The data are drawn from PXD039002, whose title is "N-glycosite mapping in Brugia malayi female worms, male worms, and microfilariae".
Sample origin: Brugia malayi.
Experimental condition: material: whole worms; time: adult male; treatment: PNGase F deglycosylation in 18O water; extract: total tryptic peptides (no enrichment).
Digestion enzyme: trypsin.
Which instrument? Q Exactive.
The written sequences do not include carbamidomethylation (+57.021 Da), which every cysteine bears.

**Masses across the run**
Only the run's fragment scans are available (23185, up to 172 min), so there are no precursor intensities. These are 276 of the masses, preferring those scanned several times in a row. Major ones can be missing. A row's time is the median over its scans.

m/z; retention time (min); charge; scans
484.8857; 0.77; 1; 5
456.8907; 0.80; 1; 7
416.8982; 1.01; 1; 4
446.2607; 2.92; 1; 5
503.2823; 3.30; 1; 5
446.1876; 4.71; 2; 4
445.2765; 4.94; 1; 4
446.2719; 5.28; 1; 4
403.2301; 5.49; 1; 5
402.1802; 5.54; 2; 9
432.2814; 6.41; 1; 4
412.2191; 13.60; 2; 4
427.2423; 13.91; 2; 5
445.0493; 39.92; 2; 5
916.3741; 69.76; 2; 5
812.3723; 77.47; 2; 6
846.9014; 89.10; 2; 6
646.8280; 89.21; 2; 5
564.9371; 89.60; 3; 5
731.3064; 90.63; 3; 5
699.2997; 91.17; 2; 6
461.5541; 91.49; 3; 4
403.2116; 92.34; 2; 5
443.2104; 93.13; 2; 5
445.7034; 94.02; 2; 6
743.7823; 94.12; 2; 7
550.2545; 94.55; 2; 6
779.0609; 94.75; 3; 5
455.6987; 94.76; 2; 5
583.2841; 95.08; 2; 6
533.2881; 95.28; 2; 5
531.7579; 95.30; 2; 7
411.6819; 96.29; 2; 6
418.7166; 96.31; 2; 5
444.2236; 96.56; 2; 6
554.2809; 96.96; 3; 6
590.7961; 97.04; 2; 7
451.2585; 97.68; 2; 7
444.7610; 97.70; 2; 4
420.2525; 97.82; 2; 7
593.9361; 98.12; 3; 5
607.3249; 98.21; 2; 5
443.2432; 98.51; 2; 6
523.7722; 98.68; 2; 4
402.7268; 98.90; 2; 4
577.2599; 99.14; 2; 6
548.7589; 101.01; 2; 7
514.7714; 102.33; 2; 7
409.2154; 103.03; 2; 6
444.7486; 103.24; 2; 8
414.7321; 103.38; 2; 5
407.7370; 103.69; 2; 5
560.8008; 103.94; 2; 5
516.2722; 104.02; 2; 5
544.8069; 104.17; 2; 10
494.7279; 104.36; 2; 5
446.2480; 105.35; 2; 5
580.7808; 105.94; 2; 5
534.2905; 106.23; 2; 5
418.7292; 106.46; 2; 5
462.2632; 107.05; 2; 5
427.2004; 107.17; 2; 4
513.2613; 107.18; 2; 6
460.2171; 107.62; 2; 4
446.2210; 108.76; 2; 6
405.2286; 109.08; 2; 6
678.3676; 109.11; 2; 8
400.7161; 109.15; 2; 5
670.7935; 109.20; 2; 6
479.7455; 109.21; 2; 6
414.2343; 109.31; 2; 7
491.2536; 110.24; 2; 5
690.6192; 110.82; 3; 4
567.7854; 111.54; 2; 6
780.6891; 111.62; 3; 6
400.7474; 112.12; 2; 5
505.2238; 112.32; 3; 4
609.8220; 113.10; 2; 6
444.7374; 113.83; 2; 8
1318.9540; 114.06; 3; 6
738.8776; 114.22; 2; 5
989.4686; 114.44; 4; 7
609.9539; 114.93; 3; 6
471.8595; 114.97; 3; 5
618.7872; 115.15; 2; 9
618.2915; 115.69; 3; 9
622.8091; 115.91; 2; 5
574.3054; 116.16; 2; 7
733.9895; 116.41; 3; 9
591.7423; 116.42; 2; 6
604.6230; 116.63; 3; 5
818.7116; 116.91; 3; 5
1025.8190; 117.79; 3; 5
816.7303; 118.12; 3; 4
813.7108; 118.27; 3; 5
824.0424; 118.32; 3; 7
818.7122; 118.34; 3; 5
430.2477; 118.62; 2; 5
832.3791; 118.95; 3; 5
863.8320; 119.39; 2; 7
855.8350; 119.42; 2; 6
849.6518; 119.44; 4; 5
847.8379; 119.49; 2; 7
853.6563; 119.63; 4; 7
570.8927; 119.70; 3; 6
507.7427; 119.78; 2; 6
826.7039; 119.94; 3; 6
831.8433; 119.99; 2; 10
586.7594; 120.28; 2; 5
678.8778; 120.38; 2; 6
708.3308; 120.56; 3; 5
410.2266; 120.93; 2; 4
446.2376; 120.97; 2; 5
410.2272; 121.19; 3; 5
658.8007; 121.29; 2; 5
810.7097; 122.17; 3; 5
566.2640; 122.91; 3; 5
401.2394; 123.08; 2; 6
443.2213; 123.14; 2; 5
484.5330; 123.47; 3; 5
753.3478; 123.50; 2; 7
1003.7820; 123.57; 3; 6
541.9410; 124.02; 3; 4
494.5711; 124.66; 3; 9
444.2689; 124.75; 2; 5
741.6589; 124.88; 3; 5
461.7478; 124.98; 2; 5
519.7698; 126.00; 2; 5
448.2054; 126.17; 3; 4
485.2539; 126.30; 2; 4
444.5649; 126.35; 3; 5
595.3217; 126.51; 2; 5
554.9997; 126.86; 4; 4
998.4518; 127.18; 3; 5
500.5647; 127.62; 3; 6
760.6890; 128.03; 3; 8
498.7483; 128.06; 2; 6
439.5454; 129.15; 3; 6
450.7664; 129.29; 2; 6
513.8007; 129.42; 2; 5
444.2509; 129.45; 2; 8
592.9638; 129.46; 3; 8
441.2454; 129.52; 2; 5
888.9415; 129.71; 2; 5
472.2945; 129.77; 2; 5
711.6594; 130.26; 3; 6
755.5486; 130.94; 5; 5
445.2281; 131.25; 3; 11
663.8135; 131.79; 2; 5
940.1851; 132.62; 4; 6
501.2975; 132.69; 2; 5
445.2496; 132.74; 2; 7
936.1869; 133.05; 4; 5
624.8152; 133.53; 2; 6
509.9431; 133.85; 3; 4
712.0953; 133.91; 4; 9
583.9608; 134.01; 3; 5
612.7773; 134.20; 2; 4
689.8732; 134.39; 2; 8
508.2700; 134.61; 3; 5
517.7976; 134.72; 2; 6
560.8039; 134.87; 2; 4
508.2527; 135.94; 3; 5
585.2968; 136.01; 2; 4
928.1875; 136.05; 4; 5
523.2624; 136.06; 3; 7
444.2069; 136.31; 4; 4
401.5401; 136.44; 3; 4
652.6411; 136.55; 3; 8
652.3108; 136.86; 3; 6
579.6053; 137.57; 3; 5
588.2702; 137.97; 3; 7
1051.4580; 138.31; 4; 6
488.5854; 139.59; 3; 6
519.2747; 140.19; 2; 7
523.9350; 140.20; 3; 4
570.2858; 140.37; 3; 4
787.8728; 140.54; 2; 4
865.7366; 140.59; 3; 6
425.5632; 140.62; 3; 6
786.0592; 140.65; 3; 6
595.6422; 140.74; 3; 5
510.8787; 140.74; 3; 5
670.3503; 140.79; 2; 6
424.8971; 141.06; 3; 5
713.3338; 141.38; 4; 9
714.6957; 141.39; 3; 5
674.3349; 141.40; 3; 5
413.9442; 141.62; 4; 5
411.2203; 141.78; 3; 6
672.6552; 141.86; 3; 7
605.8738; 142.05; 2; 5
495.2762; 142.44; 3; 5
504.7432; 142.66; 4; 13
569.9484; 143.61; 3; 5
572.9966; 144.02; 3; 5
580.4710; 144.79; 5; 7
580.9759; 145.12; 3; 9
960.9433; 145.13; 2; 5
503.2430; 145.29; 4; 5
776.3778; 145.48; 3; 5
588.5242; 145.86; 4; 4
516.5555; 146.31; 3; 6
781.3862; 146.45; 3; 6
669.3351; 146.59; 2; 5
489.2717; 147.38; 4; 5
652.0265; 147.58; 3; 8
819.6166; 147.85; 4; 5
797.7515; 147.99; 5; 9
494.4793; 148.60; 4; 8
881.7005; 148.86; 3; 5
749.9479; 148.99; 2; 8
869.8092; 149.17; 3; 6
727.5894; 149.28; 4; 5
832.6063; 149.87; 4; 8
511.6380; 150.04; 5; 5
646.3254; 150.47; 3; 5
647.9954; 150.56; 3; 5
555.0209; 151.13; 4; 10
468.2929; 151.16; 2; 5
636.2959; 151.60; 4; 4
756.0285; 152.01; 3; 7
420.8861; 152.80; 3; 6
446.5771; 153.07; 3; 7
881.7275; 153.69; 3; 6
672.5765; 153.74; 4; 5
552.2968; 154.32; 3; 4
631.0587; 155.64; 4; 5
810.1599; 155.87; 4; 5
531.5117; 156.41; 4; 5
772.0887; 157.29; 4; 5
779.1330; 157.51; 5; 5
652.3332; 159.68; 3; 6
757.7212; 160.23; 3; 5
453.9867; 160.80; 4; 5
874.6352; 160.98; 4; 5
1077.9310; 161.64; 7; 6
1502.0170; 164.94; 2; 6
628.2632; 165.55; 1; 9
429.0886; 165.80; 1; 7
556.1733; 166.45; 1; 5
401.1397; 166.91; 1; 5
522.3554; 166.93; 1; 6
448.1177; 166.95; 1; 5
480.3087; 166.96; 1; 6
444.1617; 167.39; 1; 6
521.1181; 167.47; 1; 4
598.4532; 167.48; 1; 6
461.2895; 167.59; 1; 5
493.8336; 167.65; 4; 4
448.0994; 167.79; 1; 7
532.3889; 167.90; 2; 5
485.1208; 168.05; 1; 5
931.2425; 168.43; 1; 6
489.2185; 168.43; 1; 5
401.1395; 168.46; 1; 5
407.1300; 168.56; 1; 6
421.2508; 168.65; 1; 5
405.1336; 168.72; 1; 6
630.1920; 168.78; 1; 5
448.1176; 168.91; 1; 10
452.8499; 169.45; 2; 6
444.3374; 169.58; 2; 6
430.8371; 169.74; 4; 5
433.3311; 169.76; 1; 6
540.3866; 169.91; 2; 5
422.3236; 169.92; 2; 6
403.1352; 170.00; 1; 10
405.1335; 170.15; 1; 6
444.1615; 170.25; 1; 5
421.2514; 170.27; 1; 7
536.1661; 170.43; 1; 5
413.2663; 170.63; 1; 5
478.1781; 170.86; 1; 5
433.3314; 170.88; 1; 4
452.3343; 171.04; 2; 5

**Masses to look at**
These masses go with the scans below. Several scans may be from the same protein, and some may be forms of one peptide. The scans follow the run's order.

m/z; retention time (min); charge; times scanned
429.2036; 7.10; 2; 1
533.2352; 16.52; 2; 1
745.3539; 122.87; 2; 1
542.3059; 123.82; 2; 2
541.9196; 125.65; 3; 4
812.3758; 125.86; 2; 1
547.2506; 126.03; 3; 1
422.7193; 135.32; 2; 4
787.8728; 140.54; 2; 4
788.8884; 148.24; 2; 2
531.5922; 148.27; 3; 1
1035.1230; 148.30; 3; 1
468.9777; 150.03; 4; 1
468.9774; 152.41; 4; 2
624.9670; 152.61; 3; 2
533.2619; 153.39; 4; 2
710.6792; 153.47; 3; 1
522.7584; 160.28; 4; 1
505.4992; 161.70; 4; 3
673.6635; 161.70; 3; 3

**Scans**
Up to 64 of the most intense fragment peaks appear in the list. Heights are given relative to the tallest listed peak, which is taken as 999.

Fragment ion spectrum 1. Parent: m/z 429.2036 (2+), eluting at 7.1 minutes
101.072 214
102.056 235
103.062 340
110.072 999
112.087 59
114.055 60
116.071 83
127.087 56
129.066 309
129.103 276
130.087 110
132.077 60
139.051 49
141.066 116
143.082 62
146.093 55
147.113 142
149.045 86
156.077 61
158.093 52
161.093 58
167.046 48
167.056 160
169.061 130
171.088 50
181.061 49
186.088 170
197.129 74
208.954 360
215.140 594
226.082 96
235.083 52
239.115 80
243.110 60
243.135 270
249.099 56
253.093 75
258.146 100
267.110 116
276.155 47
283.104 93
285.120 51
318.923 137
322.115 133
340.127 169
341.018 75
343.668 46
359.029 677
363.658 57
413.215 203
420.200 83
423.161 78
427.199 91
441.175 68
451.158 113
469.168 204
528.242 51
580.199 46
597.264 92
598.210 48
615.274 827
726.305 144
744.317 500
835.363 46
Peaks accounted for: 147.113 is y1 +K | 276.155 is y2 +E | 413.215 is y3 +H | 528.242 is y4 +D | 615.274 is y5 +S | 744.317 is y6 +E | 243.135 is b2 +LE | 129.103 is y1-H2O | 130.087 is y1-NH3 | 258.146 is y2-H2O | 597.264 is y5-H2O | 726.305 is y6-H2O | 363.658 is y6-H2O++ | 215.140 is a2 | 420.200 is precursor-H2O++ | 239.115 is int(HE-CO) | 249.099 is int(HE-H2O) | 253.093 is int(DH) | 267.110 is int(HE) | 322.115 is int(SDH-H2O) | 340.127 is int(SDH) | 469.168 is int(ESDH) | 102.056 is E immonium | 110.072 is H immonium
Possible peptides:
  LESDHEK: very high, 99%
Protein: BMA-UNC-54 (bma-unc-54.2, A0A0K0JD94)

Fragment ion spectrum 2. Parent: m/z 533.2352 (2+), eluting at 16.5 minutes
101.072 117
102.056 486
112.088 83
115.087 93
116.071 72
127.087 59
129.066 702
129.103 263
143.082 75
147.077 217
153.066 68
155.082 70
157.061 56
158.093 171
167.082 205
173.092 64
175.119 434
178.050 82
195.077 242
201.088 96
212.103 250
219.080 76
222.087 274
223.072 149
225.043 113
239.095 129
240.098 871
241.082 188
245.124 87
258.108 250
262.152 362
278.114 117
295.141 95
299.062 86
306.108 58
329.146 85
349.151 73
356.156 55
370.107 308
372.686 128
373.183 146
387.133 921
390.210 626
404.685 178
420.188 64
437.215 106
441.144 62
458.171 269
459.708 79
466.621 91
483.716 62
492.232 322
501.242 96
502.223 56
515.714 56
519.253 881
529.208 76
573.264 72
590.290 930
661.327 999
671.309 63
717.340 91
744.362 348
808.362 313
Peaks accounted for: 175.119 is y1 +R | 262.152 is y2 +S | 390.210 is y3 +Q | 519.253 is y4 +E | 590.290 is y5 +A | 661.327 is y6 +A | 808.362 is y7 +M[+15.9949] | 404.685 is y7++ | 258.108 is b2 +EQ | 158.093 is y1-NH3 | 245.124 is y2-NH3 | 373.183 is y3-NH3 | 501.242 is y4-H2O | 502.223 is y4-NH3 | 573.264 is y5-NH3 | 744.362 is y7-CH4SO | 372.686 is y7-CH4SO++ | 459.708 is y8-H2O++ | 240.098 is b2-H2O | 241.082 is b2-NH3 | 387.133 is b3-H2O | 458.171 is b4-H2O | 529.208 is b5-H2O | 102.056 is a1 | 115.087 is int(AA-CO) | 143.082 is int(AA) | 173.092 is int(AE-CO) | 201.088 is int(AE) | 219.080 is int(M[+15.9949]A) | 329.146 is int(AEQ) | 101.072 is Q immonium | 112.088 is R-NH3 immonium
Possible peptides:
  EQM[+15.9949]AAEQSR: very high, 99%
Protein: BMA-UNC-54 (bma-unc-54.2, A0A0K0JD94)

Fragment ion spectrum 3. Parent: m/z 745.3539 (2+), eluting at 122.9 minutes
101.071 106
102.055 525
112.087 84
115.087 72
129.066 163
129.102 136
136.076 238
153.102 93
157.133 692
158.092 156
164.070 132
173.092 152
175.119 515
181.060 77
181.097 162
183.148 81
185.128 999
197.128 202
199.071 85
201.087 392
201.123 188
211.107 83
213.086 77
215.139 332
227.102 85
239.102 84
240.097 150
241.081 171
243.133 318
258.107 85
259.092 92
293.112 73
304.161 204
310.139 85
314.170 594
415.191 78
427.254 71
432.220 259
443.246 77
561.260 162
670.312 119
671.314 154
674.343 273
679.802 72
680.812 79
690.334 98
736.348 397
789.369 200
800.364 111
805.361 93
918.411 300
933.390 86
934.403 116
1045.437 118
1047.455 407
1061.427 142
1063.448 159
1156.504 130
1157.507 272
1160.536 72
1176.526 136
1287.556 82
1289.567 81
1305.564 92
Peaks accounted for: 175.119 is y1 +R | 304.161 is y2 +E | 789.369 is y6 | 918.411 is y7 +E | 1047.455 is y8 +E | 1160.536 is y9 +L | 1289.567 is y10 +E | 201.123 is b2 +IS | 443.246 is b4 +EL | 158.092 is y1-NH3 | 679.802 is y11-H2O++ | 736.348 is precursor-H2O++ | 102.055 is E immonium | 112.087 is R-NH3 immonium
Possible peptides:
  ISELEEELENER: high, 95%
Protein: a variant or close relative of BMA-UNC-54 (bma-unc-54.2, A0A0K0JD94)

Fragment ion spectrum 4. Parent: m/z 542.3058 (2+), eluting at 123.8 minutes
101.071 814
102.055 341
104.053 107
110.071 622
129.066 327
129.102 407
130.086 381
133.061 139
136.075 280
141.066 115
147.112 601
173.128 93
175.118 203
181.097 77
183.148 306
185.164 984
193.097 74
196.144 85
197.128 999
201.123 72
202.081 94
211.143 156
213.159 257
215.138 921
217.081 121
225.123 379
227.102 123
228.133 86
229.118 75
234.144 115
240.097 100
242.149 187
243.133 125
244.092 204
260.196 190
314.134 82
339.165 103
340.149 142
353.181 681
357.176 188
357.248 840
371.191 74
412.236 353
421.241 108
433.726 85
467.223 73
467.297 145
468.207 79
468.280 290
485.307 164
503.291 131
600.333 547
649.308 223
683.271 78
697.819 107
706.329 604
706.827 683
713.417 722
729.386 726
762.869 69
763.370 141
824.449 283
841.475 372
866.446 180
Peaks accounted for: 147.112 is y1 +K | 260.196 is y2 +L | 357.248 is y3 +P | 485.307 is y4 +Q | 600.333 is y5 +D | 713.417 is y6 +L | 841.475 is y7 +Q | 421.241 is y7++ | 243.133 is b2 +EL | 371.191 is b3 +Q | 129.102 is y1-H2O | 130.086 is y1-NH3 | 467.297 is y4-H2O | 468.280 is y4-NH3 | 824.449 is y7-NH3 | 412.236 is y7-H2O++ | 225.123 is b2-H2O | 353.181 is b3-H2O | 102.055 is a1 | 215.138 is a2 | 183.148 is int(PL-CO) | 201.123 is int(LD-CO) | 211.143 is int(PL) | 229.118 is int(LD) | 242.149 is int(LQ) | 244.092 is int(DQ) | 357.176 is int(QLD) | 101.071 is Q immonium
Possible peptides:
  ELQLDQPLK: very high, 99%
Protein: BMA-UNC-54 (bma-unc-54.2, A0A0K0JD94)

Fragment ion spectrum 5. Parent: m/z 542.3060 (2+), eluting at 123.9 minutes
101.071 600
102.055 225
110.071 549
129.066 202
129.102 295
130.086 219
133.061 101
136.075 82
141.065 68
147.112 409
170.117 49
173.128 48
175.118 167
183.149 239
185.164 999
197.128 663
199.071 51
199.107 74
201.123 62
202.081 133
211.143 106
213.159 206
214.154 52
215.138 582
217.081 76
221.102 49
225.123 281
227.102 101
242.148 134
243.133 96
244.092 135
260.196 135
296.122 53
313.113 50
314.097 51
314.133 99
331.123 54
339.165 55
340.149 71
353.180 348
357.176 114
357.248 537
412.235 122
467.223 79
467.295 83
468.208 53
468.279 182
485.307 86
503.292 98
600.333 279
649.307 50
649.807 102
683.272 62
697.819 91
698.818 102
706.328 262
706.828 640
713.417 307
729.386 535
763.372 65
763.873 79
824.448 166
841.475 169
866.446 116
The same precursor as scan 4 and at about the same time. The peaks in common include that scan's b2, y1, y2, y3, y4, y5, y6 and y7.
Peaks accounted for: 147.112 is y1 +K | 260.196 is y2 +L | 357.248 is y3 +P | 485.307 is y4 +Q | 600.333 is y5 +D | 713.417 is y6 +L | 841.475 is y7 +Q | 243.133 is b2 +EL | 129.102 is y1-H2O | 130.086 is y1-NH3 | 467.295 is y4-H2O | 468.279 is y4-NH3 | 824.448 is y7-NH3 | 412.235 is y7-H2O++ | 225.123 is b2-H2O | 353.180 is b3-H2O | 102.055 is a1 | 215.138 is a2 | 357.176 is int(QLD) | 101.071 is Q immonium
Possible peptides:
  ELQLDQPLK: very high, 99%
Protein: BMA-UNC-54 (bma-unc-54.2, A0A0K0JD94)

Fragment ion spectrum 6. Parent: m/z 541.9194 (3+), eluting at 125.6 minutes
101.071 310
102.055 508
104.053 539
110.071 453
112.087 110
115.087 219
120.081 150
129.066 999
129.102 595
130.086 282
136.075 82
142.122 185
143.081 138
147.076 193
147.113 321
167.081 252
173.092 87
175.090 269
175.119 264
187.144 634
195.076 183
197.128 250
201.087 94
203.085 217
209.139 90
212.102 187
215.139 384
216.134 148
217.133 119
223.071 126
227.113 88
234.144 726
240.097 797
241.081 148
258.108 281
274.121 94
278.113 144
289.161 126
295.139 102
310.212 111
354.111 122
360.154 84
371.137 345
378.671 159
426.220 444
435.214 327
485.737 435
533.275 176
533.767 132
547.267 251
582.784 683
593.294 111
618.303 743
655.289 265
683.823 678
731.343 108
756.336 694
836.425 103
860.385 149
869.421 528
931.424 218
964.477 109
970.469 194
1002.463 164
Peaks accounted for: 147.113 is y1 +K | 234.144 is y2 +S | 175.090 is y3++ +D | 593.294 is y5 +PF | 836.425 is y7 +SR | 964.477 is y8 +Q | 547.267 is y9++ +E | 582.784 is y10++ +A | 618.303 is y11++ +A | 683.823 is y12++ +M | 258.108 is b2 +EQ | 129.102 is y1-H2O | 130.086 is y1-NH3 | 216.134 is y2-H2O | 240.097 is b2-H2O | 241.081 is b2-NH3 | 371.137 is b3-H2O | 102.055 is a1 | 274.121 is int(MAA) | 360.154 is int(PFD) | 101.071 is Q immonium | 104.053 is M immonium | 112.087 is R-NH3 immonium | 120.081 is F immonium
Possible peptides:
  EQMAAEQSRPFDSK: very high, 99%
Protein: BMA-UNC-54 (bma-unc-54.2, A0A0K0JD94)
Another precursor seems to contribute: ITITNDHNR (2+, m/z 542.28): 175.119 is y1 | 215.139 is b2 | 289.161 is y2 | 426.220 is y3 | 655.289 is y5 | 756.336 is y6 | 869.421 is y7 | 970.469 is y8

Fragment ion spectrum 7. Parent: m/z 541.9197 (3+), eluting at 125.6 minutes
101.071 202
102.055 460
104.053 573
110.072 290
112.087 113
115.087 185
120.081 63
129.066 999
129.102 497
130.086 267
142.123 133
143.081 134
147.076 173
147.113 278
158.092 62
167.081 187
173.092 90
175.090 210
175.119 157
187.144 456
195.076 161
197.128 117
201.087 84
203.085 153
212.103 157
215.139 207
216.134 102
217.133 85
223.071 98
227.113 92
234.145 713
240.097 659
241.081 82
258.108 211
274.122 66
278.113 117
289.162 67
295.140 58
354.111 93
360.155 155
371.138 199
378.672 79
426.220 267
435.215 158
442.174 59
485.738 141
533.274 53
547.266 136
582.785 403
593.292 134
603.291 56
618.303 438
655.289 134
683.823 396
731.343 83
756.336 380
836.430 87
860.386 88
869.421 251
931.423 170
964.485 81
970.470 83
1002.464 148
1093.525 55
The same precursor as scan 6 and at about the same time. The peaks in common include that scan's y3++, y5, y7, y8, y9++, y10++, y11++ and y12++.
Peaks accounted for: 147.113 is y1 +K | 234.145 is y2 +S | 175.090 is y3++ +D | 593.292 is y5 +PF | 836.430 is y7 +SR | 964.485 is y8 +Q | 1093.525 is y9 +E | 547.266 is y9++ | 582.785 is y10++ +A | 618.303 is y11++ +A | 683.823 is y12++ +M | 258.108 is b2 +EQ | 129.102 is y1-H2O | 130.086 is y1-NH3 | 216.134 is y2-H2O | 240.097 is b2-H2O | 241.081 is b2-NH3 | 371.138 is b3-H2O | 442.174 is b4-H2O | 102.055 is a1 | 115.087 is int(AA-CO) | 143.081 is int(AA) | 173.092 is int(AE-CO) | 201.087 is int(AE) | 203.085 is int(MA) | 274.122 is int(MAA) | 360.155 is int(PFD) | 101.071 is Q immonium | 104.053 is M immonium | 112.087 is R-NH3 immonium | 120.081 is F immonium
Possible peptides:
  EQMAAEQSRPFDSK: very high, 99%
Protein: BMA-UNC-54 (bma-unc-54.2, A0A0K0JD94)
Another precursor seems to contribute: ITITNDHNR (2+, m/z 542.28): 175.119 is y1 | 215.139 is b2 | 289.162 is y2 | 426.220 is y3 | 655.289 is y5 | 756.336 is y6 | 869.421 is y7 | 970.470 is y8

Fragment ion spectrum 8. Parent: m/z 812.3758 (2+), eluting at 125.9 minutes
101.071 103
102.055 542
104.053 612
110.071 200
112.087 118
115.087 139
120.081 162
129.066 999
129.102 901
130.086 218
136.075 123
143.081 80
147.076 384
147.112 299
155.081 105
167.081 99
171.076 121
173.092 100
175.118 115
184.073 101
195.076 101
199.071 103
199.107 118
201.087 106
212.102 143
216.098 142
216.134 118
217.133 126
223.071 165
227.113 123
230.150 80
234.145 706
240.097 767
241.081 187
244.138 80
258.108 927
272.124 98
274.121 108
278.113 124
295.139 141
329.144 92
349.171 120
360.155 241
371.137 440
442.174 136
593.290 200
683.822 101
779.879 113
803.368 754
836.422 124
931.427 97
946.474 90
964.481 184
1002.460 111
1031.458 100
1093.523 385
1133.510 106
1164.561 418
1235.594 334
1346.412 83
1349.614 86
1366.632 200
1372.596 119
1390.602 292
Same neutral mass as scan 7, at another charge and at about the same time. Recurring here: scan 7's b2, y1, y2, y5, y7, y8, y9 and y12++.
Peaks accounted for: 147.112 is y1 +K | 234.145 is y2 +S | 349.171 is y3 +D | 593.290 is y5 +PF | 836.422 is y7 +SR | 964.481 is y8 +Q | 1093.523 is y9 +E | 1164.561 is y10 +A | 1235.594 is y11 +A | 1366.632 is y12 +M | 683.822 is y12++ | 258.108 is b2 +EQ | 1031.458 is b9 | 1390.602 is b12 +PFD | 129.102 is y1-H2O | 130.086 is y1-NH3 | 216.134 is y2-H2O | 946.474 is y8-H2O | 1349.614 is y12-NH3 | 240.097 is b2-H2O | 241.081 is b2-NH3 | 371.137 is b3-H2O | 442.174 is b4-H2O | 1372.596 is b12-H2O | 102.055 is a1 | 803.368 is precursor-H2O++ | 115.087 is int(AA-CO) | 143.081 is int(AA) | 173.092 is int(AE-CO) | 201.087 is int(AE) | 216.098 is int(QS) | 244.138 is int(SR) | 272.124 is int(AAE) | 274.121 is int(MAA) | 329.144 is int(AEQ) | 360.155 is int(PFD) | 101.071 is Q immonium | 104.053 is M immonium | 112.087 is R-NH3 immonium | 120.081 is F immonium
Possible peptides:
  EQMAAEQSRPFDSK: very high, 99%
Protein: BMA-UNC-54 (bma-unc-54.2, A0A0K0JD94)

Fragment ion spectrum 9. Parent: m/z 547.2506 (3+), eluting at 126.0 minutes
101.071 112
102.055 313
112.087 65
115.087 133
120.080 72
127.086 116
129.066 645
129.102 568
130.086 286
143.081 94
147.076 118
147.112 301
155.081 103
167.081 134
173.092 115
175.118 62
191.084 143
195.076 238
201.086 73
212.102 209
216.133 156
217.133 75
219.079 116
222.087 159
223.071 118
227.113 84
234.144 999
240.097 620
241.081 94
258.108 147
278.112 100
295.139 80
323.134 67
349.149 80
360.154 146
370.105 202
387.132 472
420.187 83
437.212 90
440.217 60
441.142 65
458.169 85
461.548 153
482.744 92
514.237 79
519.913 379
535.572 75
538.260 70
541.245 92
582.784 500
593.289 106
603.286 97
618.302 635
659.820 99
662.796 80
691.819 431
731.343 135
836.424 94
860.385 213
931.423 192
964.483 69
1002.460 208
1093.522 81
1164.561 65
Relative to scan 7, the neutral mass is about 15.99 Da heavier. The peaks in common include scan 7's y1, y2, y5, y7, y8, y9, y10++ and y11++. Shifted by that mass, divided by the ion's charge: that scan's y12++ to 691.819.
Peaks accounted for: 147.112 is y1 +K | 234.144 is y2 +S | 593.289 is y5 +PFD | 836.424 is y7 +SR | 964.483 is y8 +Q | 482.744 is y8++ | 1093.522 is y9 +E | 1164.561 is y10 +A | 582.784 is y10++ | 618.302 is y11++ +A | 691.819 is y12++ +M[+15.9949] | 461.548 is y12+++ | 258.108 is b2 +EQ | 129.102 is y1-H2O | 130.086 is y1-NH3 | 216.133 is y2-H2O | 538.260 is y9-H2O++ | 659.820 is y12-CH4SO++ | 240.097 is b2-H2O | 241.081 is b2-NH3 | 387.132 is b3-H2O | 458.169 is b4-H2O | 102.055 is a1 | 541.245 is precursor-H2O+++ | 115.087 is int(AA-CO) | 143.081 is int(AA) | 173.092 is int(AE-CO) | 191.084 is int(M[+15.9949]A-CO) | 201.086 is int(AE) | 219.079 is int(M[+15.9949]A) | 360.154 is int(PFD) | 101.071 is Q immonium | 112.087 is R-NH3 immonium | 120.080 is F immonium
Possible peptides:
  EQM[+15.9949]AAEQSRPFDSK: very high, 99%
Protein: BMA-UNC-54 (bma-unc-54.2, A0A0K0JD94)

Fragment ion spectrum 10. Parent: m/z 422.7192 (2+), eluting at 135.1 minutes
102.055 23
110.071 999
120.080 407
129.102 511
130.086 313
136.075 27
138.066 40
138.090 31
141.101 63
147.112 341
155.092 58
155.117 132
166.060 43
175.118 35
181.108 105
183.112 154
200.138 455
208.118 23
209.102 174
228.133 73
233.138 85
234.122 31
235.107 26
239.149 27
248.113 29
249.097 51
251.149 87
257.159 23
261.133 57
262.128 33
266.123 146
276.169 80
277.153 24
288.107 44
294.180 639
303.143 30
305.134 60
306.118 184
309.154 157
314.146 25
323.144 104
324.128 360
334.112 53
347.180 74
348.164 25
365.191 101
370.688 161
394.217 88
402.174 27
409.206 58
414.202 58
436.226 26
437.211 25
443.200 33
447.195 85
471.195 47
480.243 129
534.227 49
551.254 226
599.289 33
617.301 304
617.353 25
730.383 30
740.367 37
Peaks accounted for: 147.112 is y1 +K | 294.180 is y2 +F | 409.206 is y3 +D | 480.243 is y4 +A | 617.301 is y5 +H | 309.154 is y5++ | 730.383 is y6 +L | 228.133 is b2 +NL | 365.191 is b3 +H | 436.226 is b4 +A | 551.254 is b5 +D | 129.102 is y1-H2O | 130.086 is y1-NH3 | 276.169 is y2-H2O | 277.153 is y2-NH3 | 599.289 is y5-H2O | 347.180 is b3-H2O | 348.164 is b3-NH3 | 534.227 is b5-NH3 | 200.138 is a2 | 414.202 is precursor-NH3++ | 181.108 is int(HA-CO) | 209.102 is int(HA) | 251.149 is int(LH) | 324.128 is int(HAD) | 437.211 is int(LHAD) | 471.195 is int(HADF) | 110.071 is H immonium | 120.080 is F immonium
Possible peptides:
  NLHADFK: very high, 99%
Protein: BMA-UNC-54 (bma-unc-54.2, A0A0K0JD94)

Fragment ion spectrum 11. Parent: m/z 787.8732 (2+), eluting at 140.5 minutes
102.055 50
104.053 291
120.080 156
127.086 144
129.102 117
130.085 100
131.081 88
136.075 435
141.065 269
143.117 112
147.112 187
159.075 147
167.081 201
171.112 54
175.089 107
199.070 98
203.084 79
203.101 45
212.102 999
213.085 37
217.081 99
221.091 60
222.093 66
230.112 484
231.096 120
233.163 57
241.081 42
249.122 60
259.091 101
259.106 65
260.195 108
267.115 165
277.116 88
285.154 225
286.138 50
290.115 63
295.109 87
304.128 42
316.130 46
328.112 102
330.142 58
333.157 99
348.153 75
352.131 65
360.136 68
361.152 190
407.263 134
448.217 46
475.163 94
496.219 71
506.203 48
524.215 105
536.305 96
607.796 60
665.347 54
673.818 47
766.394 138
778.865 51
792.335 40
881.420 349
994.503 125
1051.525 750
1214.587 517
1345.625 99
Peaks accounted for: 147.112 is y1 +K | 260.195 is y2 +L | 407.263 is y3 +F | 536.305 is y4 +E | 665.347 is y5 +E | 766.394 is y6 +T | 881.420 is y7 +D | 994.503 is y8 +I | 1051.525 is y9 +G | 1214.587 is y10 +Y | 607.796 is y10++ | 1345.625 is y11 +M | 159.075 is b2 +AS | 230.112 is b3 +A | 361.152 is b4 +M | 524.215 is b5 +Y | 129.102 is y1-H2O | 130.085 is y1-NH3 | 141.065 is b2-H2O | 212.102 is b3-H2O | 506.203 is b5-H2O | 131.081 is a2 | 333.157 is a4 | 496.219 is a5 | 778.865 is precursor-H2O++ | 143.117 is int(GI-CO) | 171.112 is int(GI) | 175.089 is int(AM-CO) | 199.070 is int(DT-H2O) | 203.084 is int(AM) | 203.101 is int(TE-CO) | 213.085 is int(TE-H2O) | 217.081 is int(DT) | 221.091 is int(YG) | 231.096 is int(TE) | 241.081 is int(EE-H2O) | 249.122 is int(EF-CO) | 259.091 is int(EE) | 259.106 is int(EF-H2O) | 267.115 is int(MY-CO) | 277.116 is int(EF) | 286.138 is int(GID) | 290.115 is int(SAM) | 295.109 is int(MY) | 352.131 is int(MYG) | 360.136 is int(TEE) | 475.163 is int(DTEE) | 102.055 is E immonium | 104.053 is M immonium | 120.080 is F immonium | 136.075 is Y immonium
Possible peptides:
  ASAMYGIDTEEFLK: very high, 99%
Protein: BMA-UNC-54 (bma-unc-54.2, A0A0K0JD94)

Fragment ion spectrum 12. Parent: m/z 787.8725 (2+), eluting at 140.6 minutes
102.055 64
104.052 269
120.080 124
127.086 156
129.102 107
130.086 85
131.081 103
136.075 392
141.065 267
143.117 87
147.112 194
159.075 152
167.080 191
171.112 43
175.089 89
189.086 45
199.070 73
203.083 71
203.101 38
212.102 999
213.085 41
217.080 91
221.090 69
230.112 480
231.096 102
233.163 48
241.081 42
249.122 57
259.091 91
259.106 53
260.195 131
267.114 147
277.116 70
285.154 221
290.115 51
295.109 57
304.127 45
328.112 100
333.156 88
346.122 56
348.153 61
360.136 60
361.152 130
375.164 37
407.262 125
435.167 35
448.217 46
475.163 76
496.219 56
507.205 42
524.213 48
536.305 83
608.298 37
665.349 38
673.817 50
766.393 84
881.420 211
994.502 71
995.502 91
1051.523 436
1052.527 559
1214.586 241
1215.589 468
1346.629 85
Same precursor as scan 11 and at about the same time. Recurring here: that scan's y3, y4, y5, y6, y7, y8, y9 and y10.
Peaks accounted for: 147.112 is y1 +K | 260.195 is y2 +L | 407.262 is y3 +F | 536.305 is y4 +E | 665.349 is y5 +E | 766.393 is y6 +T | 881.420 is y7 +D | 994.502 is y8 +I | 1051.523 is y9 +G | 1214.586 is y10 +Y | 159.075 is b2 +AS | 230.112 is b3 +A | 361.152 is b4 +M | 524.213 is b5 +Y | 129.102 is y1-H2O | 130.086 is y1-NH3 | 141.065 is b2-H2O | 212.102 is b3-H2O | 131.081 is a2 | 333.156 is a4 | 496.219 is a5 | 143.117 is int(GI-CO) | 171.112 is int(GI) | 175.089 is int(AM-CO) | 189.086 is int(DT-CO) | 199.070 is int(DT-H2O) | 203.083 is int(AM) | 203.101 is int(TE-CO) | 213.085 is int(TE-H2O) | 217.080 is int(DT) | 221.090 is int(YG) | 231.096 is int(TE) | 241.081 is int(EE-H2O) | 249.122 is int(EF-CO) | 259.091 is int(EE) | 259.106 is int(EF-H2O) | 267.114 is int(MY-CO) | 277.116 is int(EF) | 290.115 is int(SAM) | 295.109 is int(MY) | 328.112 is int(DTE-H2O) | 346.122 is int(DTE) | 360.136 is int(TEE) | 475.163 is int(DTEE) | 507.205 is int(TEEF) | 102.055 is E immonium | 104.052 is M immonium | 120.080 is F immonium | 136.075 is Y immonium | 1052.527 is y9 isotope
Possible peptides:
  ASAMYGIDTEEFLK: very high, 99%
Protein: BMA-UNC-54 (bma-unc-54.2, A0A0K0JD94)

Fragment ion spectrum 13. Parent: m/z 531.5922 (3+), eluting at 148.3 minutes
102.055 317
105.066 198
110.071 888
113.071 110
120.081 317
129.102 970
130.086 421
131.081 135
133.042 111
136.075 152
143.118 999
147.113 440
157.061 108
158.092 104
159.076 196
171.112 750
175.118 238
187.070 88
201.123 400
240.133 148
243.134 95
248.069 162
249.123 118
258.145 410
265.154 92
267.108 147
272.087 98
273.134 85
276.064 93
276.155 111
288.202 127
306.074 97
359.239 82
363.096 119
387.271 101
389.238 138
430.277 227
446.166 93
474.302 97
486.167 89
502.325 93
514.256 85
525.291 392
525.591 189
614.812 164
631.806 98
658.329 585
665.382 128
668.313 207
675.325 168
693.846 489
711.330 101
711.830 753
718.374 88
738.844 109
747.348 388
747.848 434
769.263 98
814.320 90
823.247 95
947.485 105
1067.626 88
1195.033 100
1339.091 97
Peaks accounted for: 147.113 is y1 +K | 276.155 is y2 +E | 389.238 is y3 +L | 502.325 is y4 +L | 665.382 is y5 +Y | 947.485 is y7 +EH[+15.9949] | 668.313 is y10++ +CDI | 711.830 is y11++ +S | 747.348 is y12++ +A | 171.112 is b2 +VA | 258.145 is b3 +S | 129.102 is y1-H2O | 130.086 is y1-NH3 | 738.844 is y12-NH3++ | 240.133 is b3-H2O | 143.118 is a2 | 525.591 is precursor-H2O+++ | 131.081 is int(AS-CO) | 159.076 is int(AS) | 243.134 is int(IE) | 248.069 is int(SC) | 276.064 is int(CD) | 363.096 is int(SCD) | 446.166 is int(EH[+15.9949]Y) | 102.055 is E immonium | 110.071 is H immonium | 133.042 is C(cam) immonium | 136.075 is Y immonium | 747.848 is y12++ isotope
Possible peptides:
  VASCDIEH[+15.9949]YLLEK: moderate, 75%
  other: very low, 25%
Protein: BMA-UNC-54 (bma-unc-54.2, A0A0K0JD94), if the peptide is right

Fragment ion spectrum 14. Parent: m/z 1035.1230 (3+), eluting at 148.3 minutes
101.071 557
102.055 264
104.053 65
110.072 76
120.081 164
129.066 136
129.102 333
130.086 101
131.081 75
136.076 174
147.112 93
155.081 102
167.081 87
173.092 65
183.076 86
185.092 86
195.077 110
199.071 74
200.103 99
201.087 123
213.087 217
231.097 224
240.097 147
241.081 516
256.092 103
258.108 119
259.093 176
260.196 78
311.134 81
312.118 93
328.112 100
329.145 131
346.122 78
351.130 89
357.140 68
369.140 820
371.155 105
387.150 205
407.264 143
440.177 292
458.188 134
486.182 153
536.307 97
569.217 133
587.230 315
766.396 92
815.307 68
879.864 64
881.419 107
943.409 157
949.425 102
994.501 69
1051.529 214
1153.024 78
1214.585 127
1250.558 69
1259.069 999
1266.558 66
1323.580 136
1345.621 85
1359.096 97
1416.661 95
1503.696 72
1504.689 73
Compared with scan 11, this peptide measures about 1528.62 Da heavier. The peaks in common include scan 11's y3, y4, y6, y7, y8, y9, y10 and y11.
Peaks accounted for: 147.112 is y1 +K | 260.196 is y2 +L | 407.264 is y3 +F | 536.307 is y4 +E | 766.396 is y6 +TE | 881.419 is y7 +D | 994.501 is y8 +I | 1051.529 is y9 +G | 1214.585 is y10 +Y | 1345.621 is y11 +M | 1416.661 is y12 +A | 1503.696 is y13 +S | 1153.024 is y21++ | 1259.069 is y23++ +PD | 1323.580 is y24++ +E | 1359.096 is y25++ +A | 259.093 is b2 +EE | 387.150 is b3 +Q | 458.188 is b4 +A | 587.230 is b5 +E | 879.864 is b17++ | 129.102 is y1-H2O | 130.086 is y1-NH3 | 1250.558 is y23-NH3++ | 241.081 is b2-H2O | 369.140 is b3-H2O | 440.177 is b4-H2O | 569.217 is b5-H2O | 102.055 is a1 | 231.097 is a2 | 173.092 is int(AE-CO) | 183.076 is int(AE-H2O) | 185.092 is int(PD-CO) | 200.103 is int(QA) | 201.087 is int(AE) | 213.087 is int(PD) | 240.097 is int(EQ-H2O) | 258.108 is int(EQ) | 311.134 is int(EQA-H2O) | 328.112 is int(TDE-H2O) | 329.145 is int(EQA) | 346.122 is int(TDE) | 371.155 is int(PDGT) | 486.182 is int(PDGTD) | 101.071 is Q immonium | 104.053 is M immonium | 120.081 is F immonium | 136.076 is Y immonium | 1504.689 is y13 isotope
Possible peptides:
  EEQAEPDGTDEAEKASAMYGIDTEEFLK: very high, 99%
Protein: BMA-UNC-54 (bma-unc-54.2, A0A0K0JD94)

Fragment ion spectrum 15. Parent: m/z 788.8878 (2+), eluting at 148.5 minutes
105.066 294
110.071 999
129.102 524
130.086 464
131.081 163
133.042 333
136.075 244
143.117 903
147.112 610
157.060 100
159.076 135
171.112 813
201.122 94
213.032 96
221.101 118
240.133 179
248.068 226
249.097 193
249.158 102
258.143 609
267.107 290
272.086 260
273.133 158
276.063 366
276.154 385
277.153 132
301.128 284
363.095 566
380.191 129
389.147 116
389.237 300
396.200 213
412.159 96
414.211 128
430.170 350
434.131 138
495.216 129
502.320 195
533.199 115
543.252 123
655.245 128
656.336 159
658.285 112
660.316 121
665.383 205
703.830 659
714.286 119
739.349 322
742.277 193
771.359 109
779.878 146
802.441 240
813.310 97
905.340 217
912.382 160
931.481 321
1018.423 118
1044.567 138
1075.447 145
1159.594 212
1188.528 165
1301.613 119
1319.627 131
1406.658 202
Peaks accounted for: 147.112 is y1 +K | 276.154 is y2 +E | 389.237 is y3 +L | 502.320 is y4 +L | 665.383 is y5 +Y | 802.441 is y6 +H | 931.481 is y7 +E | 1044.567 is y8 +I | 1159.594 is y9 +D | 1319.627 is y10 +C | 660.316 is y10++ | 1406.658 is y11 +S | 703.830 is y11++ | 739.349 is y12++ +A | 171.112 is b2 +VA | 258.143 is b3 +S | 533.199 is b5 +CD | 912.382 is b8 +IEH | 1075.447 is b9 +Y | 1188.528 is b10 +L | 1301.613 is b11 +L | 129.102 is y1-H2O | 130.086 is y1-NH3 | 240.133 is b3-H2O | 143.117 is a2 | 779.878 is precursor-H2O++ | 131.081 is int(AS-CO) | 159.076 is int(AS) | 248.068 is int(SC) | 249.097 is int(EH-H2O) | 249.158 is int(YL-CO) | 267.107 is int(EH) | 273.133 is int(HY-CO) | 276.063 is int(CD) | 277.153 is int(YL) | 301.128 is int(HY) | 363.095 is int(SCD) | 380.191 is int(IEH) | 389.147 is int(CDI) | 412.159 is int(EHY-H2O) | 414.211 is int(HYL) | 430.170 is int(EHY) | 434.131 is int(ASCD) | 495.216 is int(DIEH) | 543.252 is int(IEHY) | 110.071 is H immonium | 133.042 is C(cam) immonium | 136.075 is Y immonium
Possible peptides:
  VASCDIEHYLLEK: very high, 99%
Protein: BMA-UNC-54 (bma-unc-54.2, A0A0K0JD94)

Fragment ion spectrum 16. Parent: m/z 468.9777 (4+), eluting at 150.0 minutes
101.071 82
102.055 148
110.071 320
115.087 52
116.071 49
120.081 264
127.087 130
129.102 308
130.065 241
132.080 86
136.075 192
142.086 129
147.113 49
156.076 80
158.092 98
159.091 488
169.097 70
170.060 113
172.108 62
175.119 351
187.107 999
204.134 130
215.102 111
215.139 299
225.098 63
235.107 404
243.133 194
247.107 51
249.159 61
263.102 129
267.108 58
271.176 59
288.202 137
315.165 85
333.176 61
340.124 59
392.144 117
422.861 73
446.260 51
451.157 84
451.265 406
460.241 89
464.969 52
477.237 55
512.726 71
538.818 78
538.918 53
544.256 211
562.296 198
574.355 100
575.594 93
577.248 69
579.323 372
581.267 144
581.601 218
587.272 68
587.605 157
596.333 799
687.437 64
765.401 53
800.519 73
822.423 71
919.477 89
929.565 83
Peaks accounted for: 175.119 is y1 +R | 288.202 is y2 +L | 451.265 is y3 +Y | 579.323 is y4 +Q | 765.401 is y5 +W | 822.423 is y6 +G | 919.477 is y7 +P | 460.241 is y7++ | 544.256 is y13+++ | 587.272 is y14+++ +E | 243.133 is b2 +LE | 158.092 is y1-NH3 | 271.176 is y2-NH3 | 562.296 is y4-NH3 | 215.139 is a2 | 340.124 is int(SDH) | 101.071 is Q immonium | 102.055 is E immonium | 110.071 is H immonium | 136.075 is Y immonium | 159.091 is W immonium
Possible peptides:
  LESDHEKDPGWQYLR: very high, 99%
Protein: BMA-UNC-54 (bma-unc-54.2, A0A0K0JD94)

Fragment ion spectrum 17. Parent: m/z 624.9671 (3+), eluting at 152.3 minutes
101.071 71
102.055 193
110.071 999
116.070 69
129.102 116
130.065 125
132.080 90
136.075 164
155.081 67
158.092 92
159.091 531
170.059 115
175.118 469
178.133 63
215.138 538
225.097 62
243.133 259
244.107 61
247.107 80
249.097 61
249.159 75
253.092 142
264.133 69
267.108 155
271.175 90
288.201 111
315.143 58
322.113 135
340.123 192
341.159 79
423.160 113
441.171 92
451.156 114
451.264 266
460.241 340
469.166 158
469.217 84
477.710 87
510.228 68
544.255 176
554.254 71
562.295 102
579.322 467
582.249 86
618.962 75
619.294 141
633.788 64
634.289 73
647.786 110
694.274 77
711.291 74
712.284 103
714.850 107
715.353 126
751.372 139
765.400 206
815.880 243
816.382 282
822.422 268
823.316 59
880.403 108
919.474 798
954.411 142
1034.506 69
Same neutral mass as scan 16, at another charge, but 2 min later. Recurring here: that scan's y2, y3, y4, y5, y6, y7, y7++ and y13+++.
Peaks accounted for: 175.118 is y1 +R | 288.201 is y2 +L | 451.264 is y3 +Y | 579.322 is y4 +Q | 765.400 is y5 +W | 822.422 is y6 +G | 919.474 is y7 +P | 460.241 is y7++ | 1034.506 is y8 +D | 714.850 is y11++ +HEK | 815.880 is y13++ +SD | 544.255 is y13+++ | 880.403 is y14++ +E | 243.133 is b2 +LE | 582.249 is b5 +SDH | 711.291 is b6 +E | 954.411 is b8 +KD | 477.710 is b8++ | 647.786 is b11++ +PGW | 158.092 is y1-NH3 | 271.175 is y2-NH3 | 562.295 is y4-NH3 | 215.138 is a2 | 554.254 is a5 | 618.962 is precursor-H2O+++ | 619.294 is precursor-NH3+++ | 155.081 is int(PG) | 225.097 is int(DH-CO) | 244.107 is int(GW) | 249.097 is int(HE-H2O) | 253.092 is int(DH) | 267.108 is int(HE) | 315.143 is int(WQ) | 322.113 is int(SDH-H2O) | 340.123 is int(SDH) | 341.159 is int(PGW) | 469.166 is int(ESDH) | 469.217 is int(PGWQ) | 510.228 is int(DHEK) | 101.071 is Q immonium | 102.055 is E immonium | 110.071 is H immonium | 136.075 is Y immonium | 159.091 is W immonium | 715.353 is y11++ isotope | 816.382 is y13++ isotope
Possible peptides:
  LESDHEKDPGWQYLR: very high, 99%
Protein: BMA-UNC-54 (bma-unc-54.2, A0A0K0JD94)

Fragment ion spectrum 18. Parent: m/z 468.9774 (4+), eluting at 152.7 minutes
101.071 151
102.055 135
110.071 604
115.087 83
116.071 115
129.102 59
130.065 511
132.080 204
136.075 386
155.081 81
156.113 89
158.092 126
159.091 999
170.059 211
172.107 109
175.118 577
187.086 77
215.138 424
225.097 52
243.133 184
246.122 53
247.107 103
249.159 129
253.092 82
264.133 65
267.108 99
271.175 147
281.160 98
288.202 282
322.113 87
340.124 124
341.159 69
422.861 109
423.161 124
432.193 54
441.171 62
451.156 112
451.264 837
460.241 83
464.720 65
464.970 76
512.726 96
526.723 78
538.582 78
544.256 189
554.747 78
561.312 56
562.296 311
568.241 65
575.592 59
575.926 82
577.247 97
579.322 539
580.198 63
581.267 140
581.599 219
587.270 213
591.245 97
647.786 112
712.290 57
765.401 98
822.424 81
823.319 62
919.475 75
The same neutral mass as scan 17, in a different charge state and at about the same time. Recurring here: scan 17's y2, y3, y4, y5, y6, y7, y7++ and y13+++.
Peaks accounted for: 175.118 is y1 +R | 288.202 is y2 +L | 451.264 is y3 +Y | 579.322 is y4 +Q | 765.401 is y5 +W | 822.424 is y6 +G | 919.475 is y7 +P | 460.241 is y7++ | 544.256 is y13+++ | 587.270 is y14+++ +E | 243.133 is b2 +LE | 554.747 is b10++ | 647.786 is b11++ +W | 432.193 is b11+++ | 158.092 is y1-NH3 | 271.175 is y2-NH3 | 561.312 is y4-H2O | 562.296 is y4-NH3 | 215.138 is a2 | 464.720 is precursor-NH3++++ | 155.081 is int(PG) | 225.097 is int(DH-CO) | 253.092 is int(DH) | 267.108 is int(HE) | 322.113 is int(SDH-H2O) | 340.124 is int(SDH) | 341.159 is int(PGW) | 101.071 is Q immonium | 102.055 is E immonium | 110.071 is H immonium | 136.075 is Y immonium | 159.091 is W immonium | 464.970 is precursor-NH3++++ isotope
Possible peptides:
  LESDHEKDPGWQYLR: very high, 99%
Protein: BMA-UNC-54 (bma-unc-54.2, A0A0K0JD94)

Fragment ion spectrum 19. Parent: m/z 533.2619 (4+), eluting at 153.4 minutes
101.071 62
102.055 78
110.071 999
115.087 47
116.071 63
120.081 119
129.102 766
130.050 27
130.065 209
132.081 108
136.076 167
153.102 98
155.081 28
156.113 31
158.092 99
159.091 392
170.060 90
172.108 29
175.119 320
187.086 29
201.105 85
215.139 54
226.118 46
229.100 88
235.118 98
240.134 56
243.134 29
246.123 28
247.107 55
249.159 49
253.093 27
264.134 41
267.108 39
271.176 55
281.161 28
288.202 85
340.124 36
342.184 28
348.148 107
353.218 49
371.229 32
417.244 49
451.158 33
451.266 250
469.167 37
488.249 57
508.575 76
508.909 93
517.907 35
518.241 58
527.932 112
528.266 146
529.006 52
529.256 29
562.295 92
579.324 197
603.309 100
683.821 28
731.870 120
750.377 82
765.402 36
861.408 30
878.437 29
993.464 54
Compared with scan 16, this peptide measures about 257.14 Da heavier. Recurring here: scan 16's y1, y2, y3, y4 and y5.
Peaks accounted for: 175.119 is y1 +R | 288.202 is y2 +L | 451.266 is y3 +Y | 579.324 is y4 +Q | 765.402 is y5 +W | 130.050 is b1 +[+42.0106]-S | 371.229 is b3 +KL | 517.907 is b13+++ | 158.092 is y1-NH3 | 271.176 is y2-NH3 | 562.295 is y4-NH3 | 240.134 is b2-H2O | 353.218 is b3-H2O | 102.055 is a1 | 529.006 is precursor-NH3++++ | 155.081 is int(PG) | 215.139 is int(LE-CO) | 243.134 is int(LE) | 253.093 is int(DH) | 267.108 is int(HE) | 340.124 is int(SDH) | 469.167 is int(ESDH) | 101.071 is Q immonium | 110.071 is H immonium | 136.076 is Y immonium | 159.091 is W immonium | 518.241 is b13+++ isotope | 529.256 is precursor-NH3++++ isotope
Possible peptides:
  [+42.0106]-SKLESDHEKDPGWQYLR: high, 90%
Protein: BMA-UNC-54 (bma-unc-54.2, A0A0K0JD94)
Another precursor seems to contribute: HPMIKDQFGEIER (3+, m/z 533.94): 235.118 is b2 | 417.244 is y3 | 603.309 is y5 | 750.377 is y6 | 878.437 is y7 | 993.464 is y8

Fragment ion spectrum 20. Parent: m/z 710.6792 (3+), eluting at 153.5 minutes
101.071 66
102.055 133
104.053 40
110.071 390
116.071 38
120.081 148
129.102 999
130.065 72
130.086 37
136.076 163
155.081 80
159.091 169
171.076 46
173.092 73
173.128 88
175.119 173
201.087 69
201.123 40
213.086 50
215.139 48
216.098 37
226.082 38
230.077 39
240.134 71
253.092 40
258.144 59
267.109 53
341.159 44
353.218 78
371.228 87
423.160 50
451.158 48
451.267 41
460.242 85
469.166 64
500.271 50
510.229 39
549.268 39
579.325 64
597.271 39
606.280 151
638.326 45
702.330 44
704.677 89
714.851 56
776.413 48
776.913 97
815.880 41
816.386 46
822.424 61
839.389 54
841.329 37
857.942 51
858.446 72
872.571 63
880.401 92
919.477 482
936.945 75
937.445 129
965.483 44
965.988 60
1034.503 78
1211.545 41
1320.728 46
The same neutral mass as scan 19, in a different charge state and at about the same time. Shared peaks include scan 19's b3, y1, y3 and y4.
Peaks accounted for: 175.119 is y1 +R | 451.267 is y3 +YL | 579.325 is y4 +Q | 822.424 is y6 +GW | 919.477 is y7 +P | 460.242 is y7++ | 1034.503 is y8 +D | 714.851 is y11++ +HEK | 815.880 is y13++ +SD | 880.401 is y14++ +E | 936.945 is y15++ +L | 258.144 is b2 +[+42.0106]-SK | 371.228 is b3 +L | 500.271 is b4 +E | 702.330 is b6 +SD | 839.389 is b7 +H | 1211.545 is b10 +EKD | 606.280 is b10++ | 240.134 is b2-H2O | 353.218 is b3-H2O | 597.271 is b10-H2O++ | 102.055 is a1 | 704.677 is precursor-H2O+++ | 155.081 is int(PG) | 213.086 is int(DP) | 253.092 is int(DH) | 267.109 is int(HE) | 341.159 is int(PGW) | 469.166 is int(ESDH) | 510.229 is int(DHEK) | 101.071 is Q immonium | 110.071 is H immonium | 136.076 is Y immonium | 159.091 is W immonium | 816.386 is y13++ isotope | 937.445 is y15++ isotope
Possible peptides:
  [+42.0106]-SKLESDHEKDPGWQYLR: very high, 99%
Protein: BMA-UNC-54 (bma-unc-54.2, A0A0K0JD94)

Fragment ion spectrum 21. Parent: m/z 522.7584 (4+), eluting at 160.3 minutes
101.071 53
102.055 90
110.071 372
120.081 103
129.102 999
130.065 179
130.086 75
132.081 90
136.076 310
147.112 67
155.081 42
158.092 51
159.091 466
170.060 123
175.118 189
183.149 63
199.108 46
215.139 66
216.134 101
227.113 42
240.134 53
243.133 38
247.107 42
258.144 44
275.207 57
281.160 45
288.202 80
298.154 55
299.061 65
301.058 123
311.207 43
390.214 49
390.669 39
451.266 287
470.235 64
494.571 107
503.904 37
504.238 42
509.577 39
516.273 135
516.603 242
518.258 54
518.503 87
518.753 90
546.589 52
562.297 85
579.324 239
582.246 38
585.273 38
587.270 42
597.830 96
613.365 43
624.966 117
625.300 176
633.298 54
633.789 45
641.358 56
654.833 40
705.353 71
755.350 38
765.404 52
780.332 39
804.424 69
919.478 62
Compared with scan 20, the neutral mass is about 42.01 Da lighter. Recurring here: that scan's y1, y3, y4 and y7. Shifted by that mass, divided by the ion's charge: scan 20's b2 to 216.134, b10++ to 585.273.
Peaks accounted for: 175.118 is y1 +R | 288.202 is y2 +L | 451.266 is y3 +Y | 579.324 is y4 +Q | 765.404 is y5 +W | 919.478 is y7 +PG | 587.270 is y14+++ | 624.966 is y15+++ +L | 216.134 is b2 +SK | 585.273 is b10++ | 755.350 is b13++ +PGW | 503.904 is b13+++ | 546.589 is b14+++ +Q | 158.092 is y1-NH3 | 562.297 is y4-NH3 | 199.108 is b2-NH3 | 311.207 is b3-H2O | 518.753 is b9-H2O++ | 518.258 is precursor-H2O++++ | 518.503 is precursor-NH3++++ | 155.081 is int(PG) | 215.139 is int(LE-CO) | 240.134 is int(EK-H2O) | 243.133 is int(LE) | 258.144 is int(EK) | 101.071 is Q immonium | 102.055 is E immonium | 110.071 is H immonium | 136.076 is Y immonium | 159.091 is W immonium | 504.238 is b13+++ isotope | 625.300 is y15+++ isotope
Possible peptides:
  SKLESDHEKDPGWQYLR: very high, 99%
Protein: BMA-UNC-54 (bma-unc-54.2, A0A0K0JD94)

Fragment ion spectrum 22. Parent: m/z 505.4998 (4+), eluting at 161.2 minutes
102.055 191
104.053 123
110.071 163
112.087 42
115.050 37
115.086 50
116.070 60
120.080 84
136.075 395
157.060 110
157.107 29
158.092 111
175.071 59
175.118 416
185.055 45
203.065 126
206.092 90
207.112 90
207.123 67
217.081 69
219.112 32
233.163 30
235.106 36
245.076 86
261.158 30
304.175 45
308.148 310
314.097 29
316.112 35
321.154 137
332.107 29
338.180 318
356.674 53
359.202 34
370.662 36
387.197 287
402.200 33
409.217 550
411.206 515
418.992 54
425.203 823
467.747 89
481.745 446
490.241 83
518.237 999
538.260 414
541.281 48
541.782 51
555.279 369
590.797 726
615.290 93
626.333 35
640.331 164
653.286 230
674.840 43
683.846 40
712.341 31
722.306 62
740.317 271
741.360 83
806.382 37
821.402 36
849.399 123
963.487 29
Peaks accounted for: 175.118 is y1 +R | 338.180 is y2 +Y | 409.217 is y3 +A | 538.260 is y4 +E | 653.286 is y5 +D | 740.317 is y6 +S | 370.662 is y6++ | 387.197 is b3 +RTE | 518.237 is b4 +M | 615.290 is b5 +P | 308.148 is b5++ | 712.341 is b6 +P | 356.674 is b6++ | 849.399 is b7 +H | 425.203 is b7++ | 481.745 is b8++ +L | 555.279 is b9++ +F | 590.797 is b10++ +A | 640.331 is b11++ +V | 683.846 is b12++ +S | 741.360 is b13++ +D | 157.107 is y1-H2O | 158.092 is y1-NH3 | 321.154 is y2-NH3 | 722.306 is y6-H2O | 674.840 is b12-H2O++ | 359.202 is a3 | 490.241 is a4 | 821.402 is a7 | 175.071 is int(SD-CO) | 185.055 is int(SD-H2O) | 203.065 is int(SD) | 207.112 is int(AY-CO) | 217.081 is int(DE-CO) | 219.112 is int(FA) | 233.163 is int(LF-CO) | 235.106 is int(AY) | 245.076 is int(DE) | 261.158 is int(LF) | 314.097 is int(SDE-H2O) | 316.112 is int(DEA) | 332.107 is int(SDE) | 102.055 is E immonium | 104.053 is M immonium | 110.071 is H immonium | 112.087 is R-NH3 immonium | 120.080 is F immonium | 136.075 is Y immonium
Possible peptides:
  RTEMPPHLFAVSDEAYR: very high, 99%
Protein: BMA-UNC-54 (bma-unc-54.2, A0A0K0JD94)

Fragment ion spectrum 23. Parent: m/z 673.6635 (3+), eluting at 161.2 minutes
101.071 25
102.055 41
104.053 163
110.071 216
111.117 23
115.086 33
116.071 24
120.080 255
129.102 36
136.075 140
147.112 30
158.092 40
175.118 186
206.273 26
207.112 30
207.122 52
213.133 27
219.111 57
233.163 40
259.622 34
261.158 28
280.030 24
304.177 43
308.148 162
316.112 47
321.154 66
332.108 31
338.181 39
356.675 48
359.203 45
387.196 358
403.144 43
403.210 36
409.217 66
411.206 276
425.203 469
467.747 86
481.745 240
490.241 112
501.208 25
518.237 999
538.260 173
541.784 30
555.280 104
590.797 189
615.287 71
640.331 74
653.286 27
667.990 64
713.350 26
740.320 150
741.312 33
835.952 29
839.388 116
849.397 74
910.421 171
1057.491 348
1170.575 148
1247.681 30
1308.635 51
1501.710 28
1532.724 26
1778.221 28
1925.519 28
Same neutral mass as scan 22, at another charge and at about the same time. Shared peaks include that scan's b10++, b11++, y1, y2, y3, y4, y5 and y6.
Peaks accounted for: 175.118 is y1 +R | 338.181 is y2 +Y | 409.217 is y3 +A | 538.260 is y4 +E | 653.286 is y5 +D | 740.320 is y6 +S | 839.388 is y7 +V | 910.421 is y8 +A | 1057.491 is y9 +F | 1170.575 is y10 +L | 387.196 is b3 +RTE | 518.237 is b4 +M | 259.622 is b4++ | 615.287 is b5 +P | 308.148 is b5++ | 356.675 is b6++ +P | 849.397 is b7 +H | 425.203 is b7++ | 481.745 is b8++ +L | 555.280 is b9++ +F | 590.797 is b10++ +A | 640.331 is b11++ +V | 158.092 is y1-NH3 | 321.154 is y2-NH3 | 501.208 is b4-NH3 | 359.203 is a3 | 490.241 is a4 | 667.990 is precursor-NH3+++ | 219.111 is int(FA) | 233.163 is int(LF-CO) | 261.158 is int(LF) | 316.112 is int(DEA) | 332.108 is int(SDE) | 403.144 is int(SDEA) | 102.055 is E immonium | 104.053 is M immonium | 110.071 is H immonium | 120.080 is F immonium | 136.075 is Y immonium
Possible peptides:
  RTEMPPHLFAVSDEAYR: very high, 99%
Protein: BMA-UNC-54 (bma-unc-54.2, A0A0K0JD94)

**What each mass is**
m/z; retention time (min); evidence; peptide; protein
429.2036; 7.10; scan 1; LESDHEK; bma-unc-54.2
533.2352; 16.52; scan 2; EQM[+15.9949]AAEQSR; bma-unc-54.2
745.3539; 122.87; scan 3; ISELEEELENER; a variant or close relative of bma-unc-54.2
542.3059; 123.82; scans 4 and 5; ELQLDQPLK; bma-unc-54.2
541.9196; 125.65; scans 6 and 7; EQMAAEQSRPFDSK; bma-unc-54.2
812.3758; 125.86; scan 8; EQMAAEQSRPFDSK; bma-unc-54.2
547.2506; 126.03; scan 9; EQM[+15.9949]AAEQSRPFDSK; bma-unc-54.2
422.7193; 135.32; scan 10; NLHADFK; bma-unc-54.2
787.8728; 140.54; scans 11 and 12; ASAMYGIDTEEFLK; bma-unc-54.2
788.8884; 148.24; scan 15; VASCDIEHYLLEK; bma-unc-54.2
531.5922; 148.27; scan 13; VASCDIEH[+15.9949]YLLEK (uncertain); bma-unc-54.2, if the peptide is right
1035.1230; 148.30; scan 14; EEQAEPDGTDEAEKASAMYGIDTEEFLK; bma-unc-54.2
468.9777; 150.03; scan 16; LESDHEKDPGWQYLR; bma-unc-54.2
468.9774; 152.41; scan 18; LESDHEKDPGWQYLR; bma-unc-54.2
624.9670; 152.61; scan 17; LESDHEKDPGWQYLR; bma-unc-54.2
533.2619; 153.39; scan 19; [+42.0106]-SKLESDHEKDPGWQYLR; bma-unc-54.2
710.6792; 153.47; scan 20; [+42.0106]-SKLESDHEKDPGWQYLR; bma-unc-54.2
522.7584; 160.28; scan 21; SKLESDHEKDPGWQYLR; bma-unc-54.2
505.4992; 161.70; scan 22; RTEMPPHLFAVSDEAYR; bma-unc-54.2
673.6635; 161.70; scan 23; RTEMPPHLFAVSDEAYR; bma-unc-54.2

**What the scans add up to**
- Scans 1, 2, 3, 4, 5, 6, 7, 8, 9, 10, 11, 12, 14, 15, 16, 17, 18, 19, 20, 21, 22 and 23: 12 peptides of BMA-UNC-54 (bma-unc-54.2, A0A0K0JD94) or of its close relatives. Scan 13 may belong here too.